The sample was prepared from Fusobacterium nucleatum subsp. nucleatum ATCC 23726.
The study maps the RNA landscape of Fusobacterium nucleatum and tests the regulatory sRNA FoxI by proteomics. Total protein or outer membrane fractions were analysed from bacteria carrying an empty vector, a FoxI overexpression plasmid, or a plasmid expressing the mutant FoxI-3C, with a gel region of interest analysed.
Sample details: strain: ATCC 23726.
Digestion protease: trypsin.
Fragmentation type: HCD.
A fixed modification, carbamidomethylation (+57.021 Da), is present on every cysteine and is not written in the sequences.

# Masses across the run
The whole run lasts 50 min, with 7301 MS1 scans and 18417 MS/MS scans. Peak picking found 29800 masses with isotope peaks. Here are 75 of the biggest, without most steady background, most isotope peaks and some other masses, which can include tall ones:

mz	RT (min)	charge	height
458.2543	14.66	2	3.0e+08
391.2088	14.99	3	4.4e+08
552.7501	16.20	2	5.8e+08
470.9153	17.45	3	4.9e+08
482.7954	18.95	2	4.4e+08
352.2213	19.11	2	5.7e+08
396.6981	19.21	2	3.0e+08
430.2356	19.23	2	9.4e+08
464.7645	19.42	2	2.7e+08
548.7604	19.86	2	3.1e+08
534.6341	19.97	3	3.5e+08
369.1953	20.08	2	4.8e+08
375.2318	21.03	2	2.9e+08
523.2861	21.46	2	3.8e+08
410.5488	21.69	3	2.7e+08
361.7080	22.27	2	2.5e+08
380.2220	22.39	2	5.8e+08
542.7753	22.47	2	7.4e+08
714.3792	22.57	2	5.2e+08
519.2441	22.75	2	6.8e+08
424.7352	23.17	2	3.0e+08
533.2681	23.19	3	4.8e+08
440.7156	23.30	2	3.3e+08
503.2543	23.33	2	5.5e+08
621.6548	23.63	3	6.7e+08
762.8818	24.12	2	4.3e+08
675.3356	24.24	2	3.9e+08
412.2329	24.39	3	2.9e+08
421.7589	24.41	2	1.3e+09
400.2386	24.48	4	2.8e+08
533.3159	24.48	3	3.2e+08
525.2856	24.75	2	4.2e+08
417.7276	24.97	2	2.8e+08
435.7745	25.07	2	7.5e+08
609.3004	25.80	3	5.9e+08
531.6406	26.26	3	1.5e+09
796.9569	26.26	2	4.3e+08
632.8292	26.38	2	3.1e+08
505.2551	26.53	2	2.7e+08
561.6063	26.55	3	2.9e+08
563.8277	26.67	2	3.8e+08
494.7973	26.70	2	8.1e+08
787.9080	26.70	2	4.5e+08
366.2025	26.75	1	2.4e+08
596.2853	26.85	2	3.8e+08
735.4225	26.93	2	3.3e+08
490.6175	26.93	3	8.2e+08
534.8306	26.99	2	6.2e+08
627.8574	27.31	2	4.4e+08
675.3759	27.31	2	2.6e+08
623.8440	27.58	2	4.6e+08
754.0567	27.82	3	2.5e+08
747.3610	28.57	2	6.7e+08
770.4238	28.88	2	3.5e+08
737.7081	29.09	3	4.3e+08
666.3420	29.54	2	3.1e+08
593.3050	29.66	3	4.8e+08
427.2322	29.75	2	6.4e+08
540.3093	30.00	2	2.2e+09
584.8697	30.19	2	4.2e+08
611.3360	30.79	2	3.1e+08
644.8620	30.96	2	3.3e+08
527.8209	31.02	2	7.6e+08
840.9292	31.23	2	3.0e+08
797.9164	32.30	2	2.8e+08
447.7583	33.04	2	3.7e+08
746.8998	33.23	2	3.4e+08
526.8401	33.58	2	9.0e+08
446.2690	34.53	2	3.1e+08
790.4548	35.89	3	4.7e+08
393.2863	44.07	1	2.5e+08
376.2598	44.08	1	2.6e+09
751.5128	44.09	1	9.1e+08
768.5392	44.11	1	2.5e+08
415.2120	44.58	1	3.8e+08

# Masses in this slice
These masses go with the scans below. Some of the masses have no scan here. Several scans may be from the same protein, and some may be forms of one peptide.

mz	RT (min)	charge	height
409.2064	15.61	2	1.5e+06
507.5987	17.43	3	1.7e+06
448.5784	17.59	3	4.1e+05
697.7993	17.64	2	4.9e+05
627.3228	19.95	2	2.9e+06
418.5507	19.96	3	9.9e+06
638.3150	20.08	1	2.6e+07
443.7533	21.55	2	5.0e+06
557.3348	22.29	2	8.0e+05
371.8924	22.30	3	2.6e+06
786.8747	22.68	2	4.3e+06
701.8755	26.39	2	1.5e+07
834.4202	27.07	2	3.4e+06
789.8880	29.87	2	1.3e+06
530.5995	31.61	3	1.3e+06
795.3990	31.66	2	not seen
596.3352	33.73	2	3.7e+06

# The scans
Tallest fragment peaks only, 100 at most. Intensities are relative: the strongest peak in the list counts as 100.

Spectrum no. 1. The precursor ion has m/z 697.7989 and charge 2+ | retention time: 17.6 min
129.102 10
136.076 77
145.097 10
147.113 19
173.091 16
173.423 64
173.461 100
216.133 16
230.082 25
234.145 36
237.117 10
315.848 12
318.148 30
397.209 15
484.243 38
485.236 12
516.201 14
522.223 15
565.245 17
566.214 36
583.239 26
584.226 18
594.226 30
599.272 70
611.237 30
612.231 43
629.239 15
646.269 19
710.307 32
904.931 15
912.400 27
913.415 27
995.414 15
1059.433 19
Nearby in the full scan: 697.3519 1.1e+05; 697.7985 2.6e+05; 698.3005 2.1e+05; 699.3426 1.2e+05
Identified fragments: y1 147.113, y2 234.145, y3 397.209, y4 484.243, y5 599.272, y8 912.400, y9 1059.433, b2 173.091, y1-H2O 129.102, y2-H2O 216.133, y6-NH3 710.307, b3-H2O 318.148, a2 145.097, immonium Y 136.076
Suggested sequence: ATYM[Oxidation]NAQN[Deamidated]SYSK (confidence 98%)
Protein: Efflux transporter, RND family, MFP subunit (HMPREF0397_1743, D5REV8)

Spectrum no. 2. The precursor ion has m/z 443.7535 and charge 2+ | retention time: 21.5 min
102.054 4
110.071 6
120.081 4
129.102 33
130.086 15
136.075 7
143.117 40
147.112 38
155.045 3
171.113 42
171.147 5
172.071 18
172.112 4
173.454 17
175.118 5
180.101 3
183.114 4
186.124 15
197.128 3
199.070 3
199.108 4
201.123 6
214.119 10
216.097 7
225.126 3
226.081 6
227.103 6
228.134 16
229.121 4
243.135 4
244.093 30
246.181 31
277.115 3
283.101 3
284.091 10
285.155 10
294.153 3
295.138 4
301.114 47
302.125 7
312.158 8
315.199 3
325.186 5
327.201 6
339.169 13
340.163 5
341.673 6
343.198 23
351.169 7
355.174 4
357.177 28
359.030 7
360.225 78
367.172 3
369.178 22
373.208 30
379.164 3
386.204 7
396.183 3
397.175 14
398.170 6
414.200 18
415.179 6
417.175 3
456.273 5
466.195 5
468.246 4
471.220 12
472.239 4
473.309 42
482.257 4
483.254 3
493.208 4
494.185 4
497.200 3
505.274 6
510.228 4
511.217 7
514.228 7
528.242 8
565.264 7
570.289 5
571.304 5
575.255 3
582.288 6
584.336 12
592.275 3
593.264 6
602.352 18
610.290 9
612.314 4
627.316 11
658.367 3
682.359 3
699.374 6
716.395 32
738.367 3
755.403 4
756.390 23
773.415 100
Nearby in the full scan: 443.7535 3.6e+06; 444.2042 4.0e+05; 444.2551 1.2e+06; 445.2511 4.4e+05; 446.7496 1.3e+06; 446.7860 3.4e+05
Identified fragments: y1 147.112, y2 246.181, y3 360.225, y4 473.309, y5 602.352, y6 716.395, y7 773.415, b2 171.113, b3 285.155, b4 414.200, y1-H2O 129.102, y1-NH3 130.086, y3-NH3 343.198, y5-H2O 584.336, y6-NH3 699.374, y7-H2O 755.403, y7-NH3 756.390, b4-H2O 396.183, b4-NH3 397.175, a2 143.117, a4 386.204, internal-GN 172.071, internal-NV-CO 186.124, internal-NV 214.119, internal-NE-CO 216.097, internal-NE-H2O 226.081, internal-IN 228.134, internal-EI 243.135, internal-NE 244.093, internal-GNE 301.114, internal-INV 327.201, internal-NEI-H2O 339.169, internal-NEI 357.177, internal-NEIN 471.220, immonium E 102.054
Suggested sequence: LGNEINVK (confidence 99%)
Protein: Efflux transporter, RND family, MFP subunit (HMPREF0397_1743, D5REV8)

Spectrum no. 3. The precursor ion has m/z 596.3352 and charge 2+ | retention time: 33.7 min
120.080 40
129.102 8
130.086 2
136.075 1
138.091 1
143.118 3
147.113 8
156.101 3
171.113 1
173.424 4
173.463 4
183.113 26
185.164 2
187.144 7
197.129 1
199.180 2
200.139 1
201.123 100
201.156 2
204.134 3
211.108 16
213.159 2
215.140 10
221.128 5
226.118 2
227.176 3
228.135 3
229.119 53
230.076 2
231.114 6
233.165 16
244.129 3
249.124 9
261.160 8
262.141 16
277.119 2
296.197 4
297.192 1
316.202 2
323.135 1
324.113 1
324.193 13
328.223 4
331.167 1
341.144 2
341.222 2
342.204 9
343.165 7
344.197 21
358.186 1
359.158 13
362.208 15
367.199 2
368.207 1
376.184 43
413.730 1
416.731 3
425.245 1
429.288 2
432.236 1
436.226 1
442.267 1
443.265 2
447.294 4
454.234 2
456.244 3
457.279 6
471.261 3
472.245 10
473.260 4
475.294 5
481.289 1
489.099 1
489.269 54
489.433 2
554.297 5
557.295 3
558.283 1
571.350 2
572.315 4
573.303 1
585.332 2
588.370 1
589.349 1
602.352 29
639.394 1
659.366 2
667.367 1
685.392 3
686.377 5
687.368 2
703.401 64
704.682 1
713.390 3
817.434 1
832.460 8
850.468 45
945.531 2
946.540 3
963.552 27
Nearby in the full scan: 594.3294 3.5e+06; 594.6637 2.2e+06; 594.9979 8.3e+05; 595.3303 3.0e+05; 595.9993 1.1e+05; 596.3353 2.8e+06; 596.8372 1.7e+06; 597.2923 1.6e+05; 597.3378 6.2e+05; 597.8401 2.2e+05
Identified fragments: y1 147.113, y2 262.141, y3 376.184, y5 602.352, y7 850.468, y8 963.552, b2 229.119, b3 342.204, b4 489.269, b6 703.401, y1-H2O 129.102, y1-NH3 130.086, y2-H2O 244.129, y3-NH3 359.158, y4-NH3 472.245, y5-NH3 585.332, y6-NH3 686.377, y7-H2O 832.460, y7-H2O++ 416.731, y8-H2O 945.531, y8-NH3 946.540, b2-H2O 211.108, b3-H2O 324.193, b4-H2O 471.261, b5-H2O 572.315, b6-H2O 685.392, a2 201.123, internal-VL-CO 185.164, internal-TI-CO 187.144, internal-TI-H2O 197.129, internal-IL-CO 199.180, internal-LN-CO 200.139, internal-VL 213.159, internal-TI 215.140, internal-FT-CO 221.128, internal-IL 227.176, internal-LN 228.135, internal-ND 230.076, internal-FT-H2O 231.114, internal-LF-CO 233.165, internal-FT 249.124, internal-LF 261.160, internal-TIL 328.223, internal-ILN 341.222, internal-LFT-H2O 344.197, internal-LFT 362.208, internal-TILN 442.267, internal-ILND 456.244, internal-LFTI 475.294, immonium F 120.080
Suggested sequence: EVLFTILNDK (confidence 99%)
Protein: Efflux transporter, RND family, MFP subunit (HMPREF0397_1743, D5REV8)

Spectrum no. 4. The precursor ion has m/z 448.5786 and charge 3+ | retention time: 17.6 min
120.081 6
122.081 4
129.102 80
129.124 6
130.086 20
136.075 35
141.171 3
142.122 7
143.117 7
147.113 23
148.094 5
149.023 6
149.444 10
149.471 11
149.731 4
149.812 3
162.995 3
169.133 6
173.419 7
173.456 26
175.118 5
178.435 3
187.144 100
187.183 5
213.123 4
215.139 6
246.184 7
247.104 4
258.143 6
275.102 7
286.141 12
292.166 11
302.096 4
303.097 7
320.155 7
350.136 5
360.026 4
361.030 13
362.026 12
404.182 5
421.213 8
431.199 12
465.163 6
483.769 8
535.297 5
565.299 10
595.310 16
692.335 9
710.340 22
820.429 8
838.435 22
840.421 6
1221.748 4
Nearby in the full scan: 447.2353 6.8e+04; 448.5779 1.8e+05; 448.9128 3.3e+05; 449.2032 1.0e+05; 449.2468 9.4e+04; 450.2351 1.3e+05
Identified fragments: y1 147.113, y2 246.184, y5 595.310, y6 710.340, y7 838.435, y8++ 483.769, y9++ 565.299, b2 215.139, y1-H2O 129.102, y1-NH3 130.086, y6-H2O 692.335, y7-H2O 820.429, a2 187.144, internal-YK 292.166, internal-GEY 350.136, internal-N[Deamidated]GEY 465.163, immonium Y 136.075
Suggested sequence: TIYKKN[Deamidated]GEYVK (confidence 99%)
Protein: Efflux transporter, RND family, MFP subunit (HMPREF0397_1743, D5REV8)

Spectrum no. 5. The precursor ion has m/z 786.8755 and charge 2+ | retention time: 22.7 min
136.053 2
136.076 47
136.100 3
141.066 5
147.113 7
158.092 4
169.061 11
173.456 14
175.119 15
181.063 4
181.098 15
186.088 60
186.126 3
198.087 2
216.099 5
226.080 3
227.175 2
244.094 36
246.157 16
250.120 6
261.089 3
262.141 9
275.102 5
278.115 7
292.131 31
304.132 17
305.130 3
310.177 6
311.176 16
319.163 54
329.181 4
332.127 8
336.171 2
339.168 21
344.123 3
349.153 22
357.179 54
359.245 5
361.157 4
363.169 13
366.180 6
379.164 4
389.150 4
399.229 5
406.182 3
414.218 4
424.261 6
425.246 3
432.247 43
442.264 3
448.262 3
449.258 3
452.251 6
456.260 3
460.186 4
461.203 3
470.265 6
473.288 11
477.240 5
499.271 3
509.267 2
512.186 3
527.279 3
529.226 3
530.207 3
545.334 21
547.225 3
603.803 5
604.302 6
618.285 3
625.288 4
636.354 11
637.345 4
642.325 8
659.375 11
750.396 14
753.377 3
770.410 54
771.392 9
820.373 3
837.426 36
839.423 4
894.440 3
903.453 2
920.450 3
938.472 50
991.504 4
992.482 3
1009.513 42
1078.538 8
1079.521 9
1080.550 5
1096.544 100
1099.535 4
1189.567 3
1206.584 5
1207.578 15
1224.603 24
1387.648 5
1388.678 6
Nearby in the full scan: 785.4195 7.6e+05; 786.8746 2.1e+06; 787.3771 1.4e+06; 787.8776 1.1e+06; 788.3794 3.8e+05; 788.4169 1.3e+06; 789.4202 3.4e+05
Identified fragments: y1 175.119, y2 246.157, y3 359.245, y4 473.288, y5 636.354, y6 750.396, y7 837.426, y8 938.472, y9 1009.513, y10 1096.544, y11 1224.603, y12 1387.648, b2 186.088, b3 349.153, y4-NH3 456.260, y8-H2O 920.450, y9-H2O 991.504, y9-NH3 992.482, y10-H2O 1078.538, y10-NH3 1079.521, y11-H2O 1206.584, y11-NH3 1207.578, y11-H2O++ 603.803, y11-NH3++ 604.302, b2-NH3 169.061, b3-NH3 332.127, b4-NH3 460.186, b5-NH3 547.225, a2 158.092, internal-QS-H2O 198.087, internal-QS 216.099, internal-NY-CO 250.120, internal-NY 278.115, internal-YQ 292.131, internal-YQS 379.164, immonium Y 136.076
Suggested sequence: ANYQSATSNYNIAR (confidence 99%)
Protein: Efflux transporter, RND family, MFP subunit (HMPREF0397_1743, D5REV8)

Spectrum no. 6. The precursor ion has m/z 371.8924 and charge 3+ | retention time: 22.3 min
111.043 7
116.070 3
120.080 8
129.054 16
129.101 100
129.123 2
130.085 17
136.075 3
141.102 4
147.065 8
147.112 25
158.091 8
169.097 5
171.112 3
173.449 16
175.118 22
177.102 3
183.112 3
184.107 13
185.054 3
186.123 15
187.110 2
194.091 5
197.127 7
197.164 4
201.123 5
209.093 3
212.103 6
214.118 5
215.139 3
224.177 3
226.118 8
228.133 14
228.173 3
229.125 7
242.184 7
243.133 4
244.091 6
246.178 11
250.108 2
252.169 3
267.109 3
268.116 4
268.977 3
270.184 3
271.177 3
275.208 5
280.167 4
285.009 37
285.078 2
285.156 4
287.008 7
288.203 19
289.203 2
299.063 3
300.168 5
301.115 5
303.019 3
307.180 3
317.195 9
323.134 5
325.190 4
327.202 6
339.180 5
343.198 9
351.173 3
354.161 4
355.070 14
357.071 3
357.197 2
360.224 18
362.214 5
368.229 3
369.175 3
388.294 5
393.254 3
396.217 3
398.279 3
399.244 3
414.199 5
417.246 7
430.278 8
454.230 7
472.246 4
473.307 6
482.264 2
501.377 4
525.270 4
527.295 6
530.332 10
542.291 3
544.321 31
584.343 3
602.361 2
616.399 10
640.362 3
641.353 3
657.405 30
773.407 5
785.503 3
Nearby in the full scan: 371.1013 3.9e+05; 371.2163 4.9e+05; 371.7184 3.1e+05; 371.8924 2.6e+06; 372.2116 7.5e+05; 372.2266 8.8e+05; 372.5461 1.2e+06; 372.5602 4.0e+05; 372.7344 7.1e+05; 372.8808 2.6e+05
Relative to scan 2, this peptide measures about 227.16 Da heavier. Recurring here: that scan's y1, y2, y3, y4, y5 and y7. Shifted by that mass: scan 2's b2 to 398.279 (b4 here), b4 to 641.353 (b6 here).
Identified fragments: y1 147.112, y2 246.178, y3 360.224, y4 473.307, y5 602.361, y7 773.407, b2 228.173, b4 398.279, b6 641.353, y1-H2O 129.101, y1-NH3 130.085, y3-NH3 343.198, y5-H2O 584.343
Suggested sequence: VKLGNEINVK (confidence 90%)
Protein: Efflux transporter, RND family, MFP subunit (HMPREF0397_1743, D5REV8)

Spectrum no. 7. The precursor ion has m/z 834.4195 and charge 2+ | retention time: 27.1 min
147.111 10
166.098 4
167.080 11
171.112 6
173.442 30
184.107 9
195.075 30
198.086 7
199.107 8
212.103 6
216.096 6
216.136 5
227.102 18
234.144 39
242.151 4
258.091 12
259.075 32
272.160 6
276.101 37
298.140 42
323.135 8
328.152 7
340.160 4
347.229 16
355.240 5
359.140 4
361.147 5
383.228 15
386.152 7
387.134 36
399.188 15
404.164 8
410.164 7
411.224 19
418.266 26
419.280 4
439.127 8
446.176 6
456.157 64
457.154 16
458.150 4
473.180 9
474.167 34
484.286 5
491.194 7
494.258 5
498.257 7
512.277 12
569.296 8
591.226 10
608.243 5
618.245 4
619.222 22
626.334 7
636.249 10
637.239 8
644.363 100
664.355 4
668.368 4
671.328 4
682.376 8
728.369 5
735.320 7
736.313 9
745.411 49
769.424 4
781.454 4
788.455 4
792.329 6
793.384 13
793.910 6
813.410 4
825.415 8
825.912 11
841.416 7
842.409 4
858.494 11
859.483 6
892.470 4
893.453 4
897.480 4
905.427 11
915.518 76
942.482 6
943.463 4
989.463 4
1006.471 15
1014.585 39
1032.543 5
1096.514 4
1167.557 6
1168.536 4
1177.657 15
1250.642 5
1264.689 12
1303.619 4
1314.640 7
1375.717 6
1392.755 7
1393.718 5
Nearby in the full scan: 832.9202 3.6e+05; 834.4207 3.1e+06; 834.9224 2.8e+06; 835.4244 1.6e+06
Identified fragments: y1 147.111, y2 234.144, y3 347.229, y4 418.266, y6 644.363, y7 745.411, y8 858.494, y9 915.518, y10 1014.585, y11 1177.657, y12 1264.689, y13 1392.755, b2 276.101, b3 404.164, b4 491.194, y2-H2O 216.136, y13-NH3 1375.717, b2-CH4SO 212.103, b2-H2O 258.091, b2-NH3 259.075, b3-CH4SO 340.160, b3-H2O 386.152, b3-NH3 387.134, b4-H2O 473.180, b4-NH3 474.167, b5-H2O 636.249, b5-NH3 637.239, b6-H2O 735.320, b7-H2O 792.329, b8-H2O 905.427, b9-H2O 1006.471, b12-H2O 1303.619, parent-H2O++ 825.415, parent-NH3++ 825.912, internal-GI 171.112, internal-TP 199.107, internal-PE 227.102, internal-GIT 272.160, internal-PEA 298.140, internal-TPE 328.152, internal-TPEA 399.188, internal-PEAI 411.224, internal-PEAIS 498.257
Suggested sequence: QM[Oxidation]QSYVGITPEAISK (confidence 99%)
Protein: Efflux transporter, RND family, MFP subunit (HMPREF0397_1743, D5REV8)

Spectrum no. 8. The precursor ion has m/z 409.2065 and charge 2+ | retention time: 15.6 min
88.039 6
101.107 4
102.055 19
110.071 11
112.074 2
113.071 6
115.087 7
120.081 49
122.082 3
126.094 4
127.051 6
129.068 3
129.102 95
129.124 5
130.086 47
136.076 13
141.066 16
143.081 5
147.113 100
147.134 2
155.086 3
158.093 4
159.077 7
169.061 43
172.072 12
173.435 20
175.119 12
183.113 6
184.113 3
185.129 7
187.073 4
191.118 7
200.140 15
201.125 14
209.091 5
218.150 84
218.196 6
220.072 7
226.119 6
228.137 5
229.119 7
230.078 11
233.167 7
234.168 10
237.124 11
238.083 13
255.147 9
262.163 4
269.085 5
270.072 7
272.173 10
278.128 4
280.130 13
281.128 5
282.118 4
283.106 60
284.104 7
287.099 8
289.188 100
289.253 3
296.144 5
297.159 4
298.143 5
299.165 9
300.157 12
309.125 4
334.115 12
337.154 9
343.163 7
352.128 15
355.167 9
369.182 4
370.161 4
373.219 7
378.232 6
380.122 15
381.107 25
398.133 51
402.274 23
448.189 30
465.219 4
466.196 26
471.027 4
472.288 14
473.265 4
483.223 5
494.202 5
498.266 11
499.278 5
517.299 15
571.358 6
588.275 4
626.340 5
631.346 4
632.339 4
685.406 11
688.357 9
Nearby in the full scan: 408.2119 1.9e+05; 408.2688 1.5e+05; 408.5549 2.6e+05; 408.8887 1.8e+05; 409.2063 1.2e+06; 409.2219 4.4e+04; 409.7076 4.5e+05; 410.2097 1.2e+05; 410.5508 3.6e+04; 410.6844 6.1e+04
Identified fragments: y1 147.113, y2 218.150, y3 289.188, y4 402.274, y5 517.299, y6 631.346, y7 688.357, b2 187.073, y1-H2O 129.102, y1-NH3 130.086, y2-H2O 200.140, y2-NH3 201.125, y5-H2O 499.278, b2-H2O 169.061, b3-H2O 283.106, b4-H2O 398.133, a1 102.055, a2 159.077, internal-AA-CO 115.087, internal-AA 143.081, internal-GN 172.072, internal-IA 185.129, internal-DI 229.119, internal-ND 230.078, internal-GND 287.099, internal-DIA 300.157, internal-NDI 343.163, immonium D 88.039, immonium K 101.107
Suggested sequence: EGNDIAAK (confidence 99%)
Protein: Efflux transporter, RND family, MFP subunit (HMPREF0397_1743, D5REV8)

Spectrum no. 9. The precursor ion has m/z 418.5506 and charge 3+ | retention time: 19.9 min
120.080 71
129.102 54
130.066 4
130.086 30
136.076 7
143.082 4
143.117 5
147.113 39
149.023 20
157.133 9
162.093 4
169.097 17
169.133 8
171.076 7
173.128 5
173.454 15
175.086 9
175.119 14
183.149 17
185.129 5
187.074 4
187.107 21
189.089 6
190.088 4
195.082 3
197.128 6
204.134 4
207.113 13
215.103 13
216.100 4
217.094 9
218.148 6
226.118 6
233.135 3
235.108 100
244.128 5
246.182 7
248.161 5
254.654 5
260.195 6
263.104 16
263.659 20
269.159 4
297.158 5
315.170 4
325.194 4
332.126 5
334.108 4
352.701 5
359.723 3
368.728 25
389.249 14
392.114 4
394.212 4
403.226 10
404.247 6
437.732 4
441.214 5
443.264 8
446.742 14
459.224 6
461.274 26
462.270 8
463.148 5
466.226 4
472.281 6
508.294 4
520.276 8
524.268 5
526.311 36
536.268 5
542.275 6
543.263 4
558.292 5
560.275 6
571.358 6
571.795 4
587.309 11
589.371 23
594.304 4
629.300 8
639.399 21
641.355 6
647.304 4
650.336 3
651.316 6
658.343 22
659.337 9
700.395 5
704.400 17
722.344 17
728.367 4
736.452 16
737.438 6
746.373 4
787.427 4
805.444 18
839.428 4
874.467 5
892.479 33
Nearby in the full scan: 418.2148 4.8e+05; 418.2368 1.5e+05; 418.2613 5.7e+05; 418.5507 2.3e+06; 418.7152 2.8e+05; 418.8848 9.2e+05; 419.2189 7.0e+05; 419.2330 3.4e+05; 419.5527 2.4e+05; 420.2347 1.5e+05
Identified fragments: y1 147.113, y2 246.182, y4 404.247, y5 461.274, y6 589.371, y7 704.400, y7++ 352.701, y8 805.444, y8++ 403.226, y9 892.479, y9++ 446.742, y10++ 520.276, b2 215.103, y1-H2O 129.102, y1-NH3 130.086, y5-H2O 443.264, y6-H2O 571.358, y8-H2O 787.427, y9-H2O 874.467, y9-H2O++ 437.732, a2 187.107, internal-GGT 216.100, internal-GGTV 315.170, immonium F 120.080
Suggested sequence: VDFSTDKGGTVK (confidence 99%)
Protein: Efflux transporter, RND family, MFP subunit (HMPREF0397_1743, D5REV8)

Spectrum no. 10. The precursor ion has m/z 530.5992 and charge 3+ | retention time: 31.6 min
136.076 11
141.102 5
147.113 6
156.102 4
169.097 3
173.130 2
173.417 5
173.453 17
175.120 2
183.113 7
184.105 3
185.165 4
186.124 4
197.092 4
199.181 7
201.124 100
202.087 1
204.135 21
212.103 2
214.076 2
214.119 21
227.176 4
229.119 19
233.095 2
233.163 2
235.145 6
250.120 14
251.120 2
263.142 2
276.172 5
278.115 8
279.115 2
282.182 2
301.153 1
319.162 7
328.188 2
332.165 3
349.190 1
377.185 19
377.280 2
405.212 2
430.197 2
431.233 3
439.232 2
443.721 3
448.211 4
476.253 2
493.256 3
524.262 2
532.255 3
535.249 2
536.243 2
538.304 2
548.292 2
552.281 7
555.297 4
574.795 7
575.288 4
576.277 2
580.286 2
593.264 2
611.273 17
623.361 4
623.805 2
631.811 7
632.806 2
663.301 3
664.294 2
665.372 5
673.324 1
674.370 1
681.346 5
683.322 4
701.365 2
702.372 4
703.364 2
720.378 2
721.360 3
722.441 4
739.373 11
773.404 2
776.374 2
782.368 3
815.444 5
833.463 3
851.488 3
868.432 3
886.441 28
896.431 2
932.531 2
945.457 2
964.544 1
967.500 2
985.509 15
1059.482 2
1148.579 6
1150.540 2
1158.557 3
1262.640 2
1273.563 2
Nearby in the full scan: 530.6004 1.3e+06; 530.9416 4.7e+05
Identified fragments: y1 147.113, y2 204.135, y3 319.162, y4 448.211, y5 611.273, y6 739.373, y7 886.441, y7++ 443.721, y8 985.509, y8++ 493.256, y9 1148.579, y9++ 574.795, y10 1262.640, y10++ 631.811, y11++ 681.346, b2 229.119, b3 328.188, y2-H2O 186.124, y3-H2O 301.153, y4-H2O 430.197, y5-H2O 593.264, y6-H2O 721.360, y7-H2O 868.432, y8-H2O 967.500, a2 201.124, internal-VN 214.119, internal-YV-CO 235.145, internal-NY-CO 250.120, internal-YV 263.142, internal-FK 276.172, internal-NY 278.115, internal-VNY 377.185, internal-VNYV 476.253, internal-KYED 536.243, internal-YVFK 538.304, immonium Y 136.076
Suggested sequence: DLVNYVFKYEDGK (confidence 99%)
Protein: Efflux transporter, RND family, MFP subunit (HMPREF0397_1743, D5REV8)

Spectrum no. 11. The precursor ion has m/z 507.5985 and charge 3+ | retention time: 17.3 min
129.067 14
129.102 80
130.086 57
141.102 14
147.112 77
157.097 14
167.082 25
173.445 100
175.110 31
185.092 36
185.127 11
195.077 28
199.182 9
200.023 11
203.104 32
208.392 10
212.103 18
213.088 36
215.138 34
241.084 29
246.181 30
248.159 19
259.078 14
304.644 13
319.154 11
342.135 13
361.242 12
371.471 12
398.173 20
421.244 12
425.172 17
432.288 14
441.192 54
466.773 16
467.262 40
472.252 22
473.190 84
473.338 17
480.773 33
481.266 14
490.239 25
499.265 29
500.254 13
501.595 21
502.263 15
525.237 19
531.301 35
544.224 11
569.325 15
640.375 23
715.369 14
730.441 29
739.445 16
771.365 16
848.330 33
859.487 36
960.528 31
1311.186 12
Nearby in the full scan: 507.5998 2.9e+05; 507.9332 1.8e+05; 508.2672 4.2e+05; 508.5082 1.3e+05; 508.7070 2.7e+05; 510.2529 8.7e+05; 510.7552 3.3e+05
Identified fragments: y1 147.112, y2 246.181, y4 473.338, y6 730.441, y7 859.487, y8 960.528, y8++ 480.773, y9++ 531.301, y1-H2O 129.102, y1-NH3 130.086, y7-H2O++ 421.244, y8-NH3++ 472.252, b2-NH3 241.084, b3-NH3 342.135, b5-NH3 544.224, parent-H2O+++ 501.595
Suggested sequence: QETTTTEEQKVVK (confidence 99%)
Protein: Efflux transporter, RND family, MFP subunit (HMPREF0397_1743, D5REV8)

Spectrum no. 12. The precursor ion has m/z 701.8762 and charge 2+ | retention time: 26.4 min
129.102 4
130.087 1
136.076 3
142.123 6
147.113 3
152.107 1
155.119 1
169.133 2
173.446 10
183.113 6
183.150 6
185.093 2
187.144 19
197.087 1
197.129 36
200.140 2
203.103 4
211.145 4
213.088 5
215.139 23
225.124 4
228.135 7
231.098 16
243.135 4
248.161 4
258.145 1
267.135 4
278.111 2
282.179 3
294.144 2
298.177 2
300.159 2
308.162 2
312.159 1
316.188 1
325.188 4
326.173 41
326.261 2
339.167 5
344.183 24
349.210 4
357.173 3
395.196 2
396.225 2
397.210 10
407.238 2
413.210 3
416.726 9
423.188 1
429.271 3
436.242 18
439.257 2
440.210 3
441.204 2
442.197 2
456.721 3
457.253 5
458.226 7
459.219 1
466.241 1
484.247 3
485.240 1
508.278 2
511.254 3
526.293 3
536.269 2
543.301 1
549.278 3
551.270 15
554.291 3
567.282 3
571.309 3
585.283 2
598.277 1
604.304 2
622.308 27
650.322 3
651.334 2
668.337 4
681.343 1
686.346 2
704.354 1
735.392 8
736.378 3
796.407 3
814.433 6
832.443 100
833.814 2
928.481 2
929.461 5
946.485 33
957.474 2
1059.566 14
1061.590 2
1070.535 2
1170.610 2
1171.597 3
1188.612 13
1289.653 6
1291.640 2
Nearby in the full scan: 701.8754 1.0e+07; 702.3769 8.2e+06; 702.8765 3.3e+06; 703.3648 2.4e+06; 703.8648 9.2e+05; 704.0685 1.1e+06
Identified fragments: y1 147.113, y2 248.161, y3 349.210, y4 436.242, y5 551.270, y6 622.308, y7 735.392, y8 832.443, y8++ 416.726, y9 946.485, y10 1059.566, y11 1188.612, y12 1289.653, b2 215.139, b3 344.183, b5 571.309, y1-H2O 129.102, y1-NH3 130.087, y6-H2O 604.304, y8-H2O 814.433, y9-H2O 928.481, y9-NH3 929.461, y11-H2O 1170.610, y11-NH3 1171.597, b2-H2O 197.129, b3-H2O 326.173, b4-H2O 439.257, b5-NH3 554.291, b6-NH3 651.334, a2 187.144, a3 316.188, internal-PI-CO 183.150, internal-TT-H2O 185.093, internal-LN-CO 200.140, internal-TT 203.103, internal-PI 211.145, internal-TE-H2O 213.088, internal-EL-H2O 225.124, internal-LN 228.135, internal-TE 231.098, internal-EL 243.135, internal-PIA 282.179, internal-LNP 325.188, internal-NPIA 396.225, internal-PIAD 397.210, internal-TELN 458.226
Suggested sequence: ITELNPIADSTTK (confidence 99%)
Protein: Efflux transporter, RND family, MFP subunit (HMPREF0397_1743, D5REV8)

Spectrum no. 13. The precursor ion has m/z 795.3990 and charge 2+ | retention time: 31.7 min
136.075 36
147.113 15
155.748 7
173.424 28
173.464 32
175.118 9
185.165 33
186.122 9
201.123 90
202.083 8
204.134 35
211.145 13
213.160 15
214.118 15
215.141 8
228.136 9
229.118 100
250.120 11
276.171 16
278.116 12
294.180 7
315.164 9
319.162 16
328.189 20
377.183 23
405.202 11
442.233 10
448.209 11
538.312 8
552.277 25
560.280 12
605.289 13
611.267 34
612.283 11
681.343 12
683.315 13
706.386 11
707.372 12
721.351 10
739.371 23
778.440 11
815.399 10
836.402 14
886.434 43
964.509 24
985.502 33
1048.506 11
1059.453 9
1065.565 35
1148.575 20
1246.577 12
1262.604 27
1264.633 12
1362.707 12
The same neutral mass as scan 10, at another charge and at about the same time. Shared peaks include that scan's y3, y4, y5, y6, y7, y8, y9 and y11++.
Identified fragments: y1 147.113, y2 204.134, y3 319.162, y4 448.209, y5 611.267, y6 739.371, y7 886.434, y8 985.502, y9 1148.575, y10 1262.604, y11++ 681.343, b2 229.118, b3 328.189, b4 442.233, b5 605.289, y6-H2O 721.351, a2 201.123, internal-LV-CO 185.165, internal-LV 213.160, internal-VN 214.118, internal-NY-CO 250.120, internal-FK 276.171, internal-NY 278.116, internal-VNY 377.183, immonium Y 136.075
Suggested sequence: DLVNYVFKYEDGK (confidence 99%)
Protein: Efflux transporter, RND family, MFP subunit (HMPREF0397_1743, D5REV8)

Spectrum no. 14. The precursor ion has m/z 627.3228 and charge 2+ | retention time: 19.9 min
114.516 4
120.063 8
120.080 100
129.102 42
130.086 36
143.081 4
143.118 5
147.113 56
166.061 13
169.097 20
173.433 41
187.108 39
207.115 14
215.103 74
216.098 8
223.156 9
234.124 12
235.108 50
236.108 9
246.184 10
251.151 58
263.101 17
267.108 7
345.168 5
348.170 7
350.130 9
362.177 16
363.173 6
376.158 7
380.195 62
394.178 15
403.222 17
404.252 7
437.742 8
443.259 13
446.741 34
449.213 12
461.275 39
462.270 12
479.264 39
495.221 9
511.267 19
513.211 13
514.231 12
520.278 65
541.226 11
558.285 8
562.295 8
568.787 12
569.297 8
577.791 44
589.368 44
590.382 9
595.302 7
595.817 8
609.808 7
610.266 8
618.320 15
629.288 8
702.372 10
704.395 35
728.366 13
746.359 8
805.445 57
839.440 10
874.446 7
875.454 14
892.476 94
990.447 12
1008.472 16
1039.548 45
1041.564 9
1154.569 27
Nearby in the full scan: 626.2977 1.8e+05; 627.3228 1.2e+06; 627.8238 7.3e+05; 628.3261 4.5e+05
Same neutral mass as scan 9, at another charge and at about the same time. Shared peaks include that scan's y5, y6, y7, y8, y8++, y9, y9++ and y10++.
Identified fragments: y1 147.113, y2 246.184, y4 404.252, y5 461.275, y6 589.368, y7 704.395, y8 805.445, y8++ 403.222, y9 892.476, y9++ 446.741, y10 1039.548, y10++ 520.278, y11 1154.569, y11++ 577.791, b2 215.103, b3 362.177, b10 1008.472, y1-H2O 129.102, y1-NH3 130.086, y5-H2O 443.259, y9-NH3 875.454, y9-H2O++ 437.742, y10-H2O++ 511.267, y11-H2O++ 568.787, b10-H2O 990.447, a2 187.108, parent-H2O++ 618.320, internal-FS-CO 207.115, internal-GGT 216.098, internal-FS 235.108, internal-DF 263.101, immonium F 120.080
Suggested sequence: VDFSTDKGGTVK (confidence 99%)
Protein: Efflux transporter, RND family, MFP subunit (HMPREF0397_1743, D5REV8)

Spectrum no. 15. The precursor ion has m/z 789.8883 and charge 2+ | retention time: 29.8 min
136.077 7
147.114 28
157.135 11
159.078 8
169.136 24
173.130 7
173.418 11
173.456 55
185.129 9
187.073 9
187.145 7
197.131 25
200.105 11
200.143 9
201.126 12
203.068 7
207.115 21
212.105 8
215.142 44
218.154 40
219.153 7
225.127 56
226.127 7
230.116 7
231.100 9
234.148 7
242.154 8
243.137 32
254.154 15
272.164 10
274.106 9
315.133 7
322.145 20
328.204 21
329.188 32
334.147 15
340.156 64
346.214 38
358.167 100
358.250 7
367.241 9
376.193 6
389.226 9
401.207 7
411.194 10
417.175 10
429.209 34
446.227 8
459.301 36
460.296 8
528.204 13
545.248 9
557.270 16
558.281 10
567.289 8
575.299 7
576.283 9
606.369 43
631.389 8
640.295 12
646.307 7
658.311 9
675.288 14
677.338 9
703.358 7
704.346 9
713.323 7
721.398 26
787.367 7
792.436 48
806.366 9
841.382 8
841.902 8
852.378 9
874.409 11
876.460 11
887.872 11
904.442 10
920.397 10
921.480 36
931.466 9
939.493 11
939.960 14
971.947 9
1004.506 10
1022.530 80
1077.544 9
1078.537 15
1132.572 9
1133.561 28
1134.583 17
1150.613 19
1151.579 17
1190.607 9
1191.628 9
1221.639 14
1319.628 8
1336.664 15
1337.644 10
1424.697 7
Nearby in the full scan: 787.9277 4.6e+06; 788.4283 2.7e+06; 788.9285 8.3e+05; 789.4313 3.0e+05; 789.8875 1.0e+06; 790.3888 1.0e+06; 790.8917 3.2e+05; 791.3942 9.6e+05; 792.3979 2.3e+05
Identified fragments: y1 147.114, y2 218.154, y3 346.214, y4 459.301, y5 606.369, y6 721.398, y7 792.436, y8 921.480, y9 1022.530, y11 1221.639, y12 1336.664, b2 243.137, b3 358.167, b4 429.209, b5 557.270, b6 658.311, y2-H2O 200.143, y2-NH3 201.126, y3-H2O 328.204, y3-NH3 329.188, y10-H2O 1132.572, y10-NH3 1133.561, y10-NH3++ 567.289, y12-NH3 1319.628, b2-H2O 225.127, b3-H2O 340.156, b4-H2O 411.194, a2 215.142, a4 401.207, internal-DA-CO 159.078, internal-DA 187.073, internal-AQ 200.105, internal-SD 203.068, internal-QT-H2O 212.105, internal-QT 230.116, internal-TE 231.100, internal-LQ 242.154, internal-SDA 274.106, internal-DAQ 315.133, internal-ADF 334.147, internal-DFL 376.193, internal-FLQ 389.226
Suggested sequence: [Acetyl]-LSDAQTEADFLQAK (confidence 85%)
Protein: Efflux transporter, RND family, MFP subunit (HMPREF0397_1743, D5REV8)

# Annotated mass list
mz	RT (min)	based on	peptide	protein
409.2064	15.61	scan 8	EGNDIAAK	Efflux transporter, RND family, MFP subunit (D5REV8)
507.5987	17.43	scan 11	QETTTTEEQKVVK	Efflux transporter, RND family, MFP subunit (D5REV8)
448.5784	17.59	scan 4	TIYKKN[Deamidated]GEYVK	Efflux transporter, RND family, MFP subunit (D5REV8)
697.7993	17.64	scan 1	ATYM[Oxidation]NAQN[Deamidated]SYSK	Efflux transporter, RND family, MFP subunit (D5REV8)
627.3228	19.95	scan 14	VDFSTDKGGTVK	Efflux transporter, RND family, MFP subunit (D5REV8)
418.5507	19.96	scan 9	VDFSTDKGGTVK	Efflux transporter, RND family, MFP subunit (D5REV8)
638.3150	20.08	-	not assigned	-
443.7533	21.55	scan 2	LGNEINVK	Efflux transporter, RND family, MFP subunit (D5REV8)
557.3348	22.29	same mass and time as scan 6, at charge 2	VKLGNEINVK	Efflux transporter, RND family, MFP subunit (D5REV8)
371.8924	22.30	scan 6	VKLGNEINVK	Efflux transporter, RND family, MFP subunit (D5REV8)
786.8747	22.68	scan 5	ANYQSATSNYNIAR	Efflux transporter, RND family, MFP subunit (D5REV8)
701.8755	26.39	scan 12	ITELNPIADSTTK	Efflux transporter, RND family, MFP subunit (D5REV8)
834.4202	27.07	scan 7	QM[Oxidation]QSYVGITPEAISK	Efflux transporter, RND family, MFP subunit (D5REV8)
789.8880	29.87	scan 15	[Acetyl]-LSDAQTEADFLQAK	Efflux transporter, RND family, MFP subunit (D5REV8)
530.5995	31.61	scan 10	DLVNYVFKYEDGK	Efflux transporter, RND family, MFP subunit (D5REV8)
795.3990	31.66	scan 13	DLVNYVFKYEDGK	Efflux transporter, RND family, MFP subunit (D5REV8)
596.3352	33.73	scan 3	EVLFTILNDK	Efflux transporter, RND family, MFP subunit (D5REV8)

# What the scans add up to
- Scans 1, 2, 3, 4, 5, 6, 7, 8, 9, 10, 11, 12, 13, 14 and 15: 13 peptides of Efflux transporter, RND family, MFP subunit (HMPREF0397_1743, D5REV8). These scans cover residues 32-44, 72-94, 102-129, 168-179, 197-239, 251-263 and 307-319 of its 370 residues.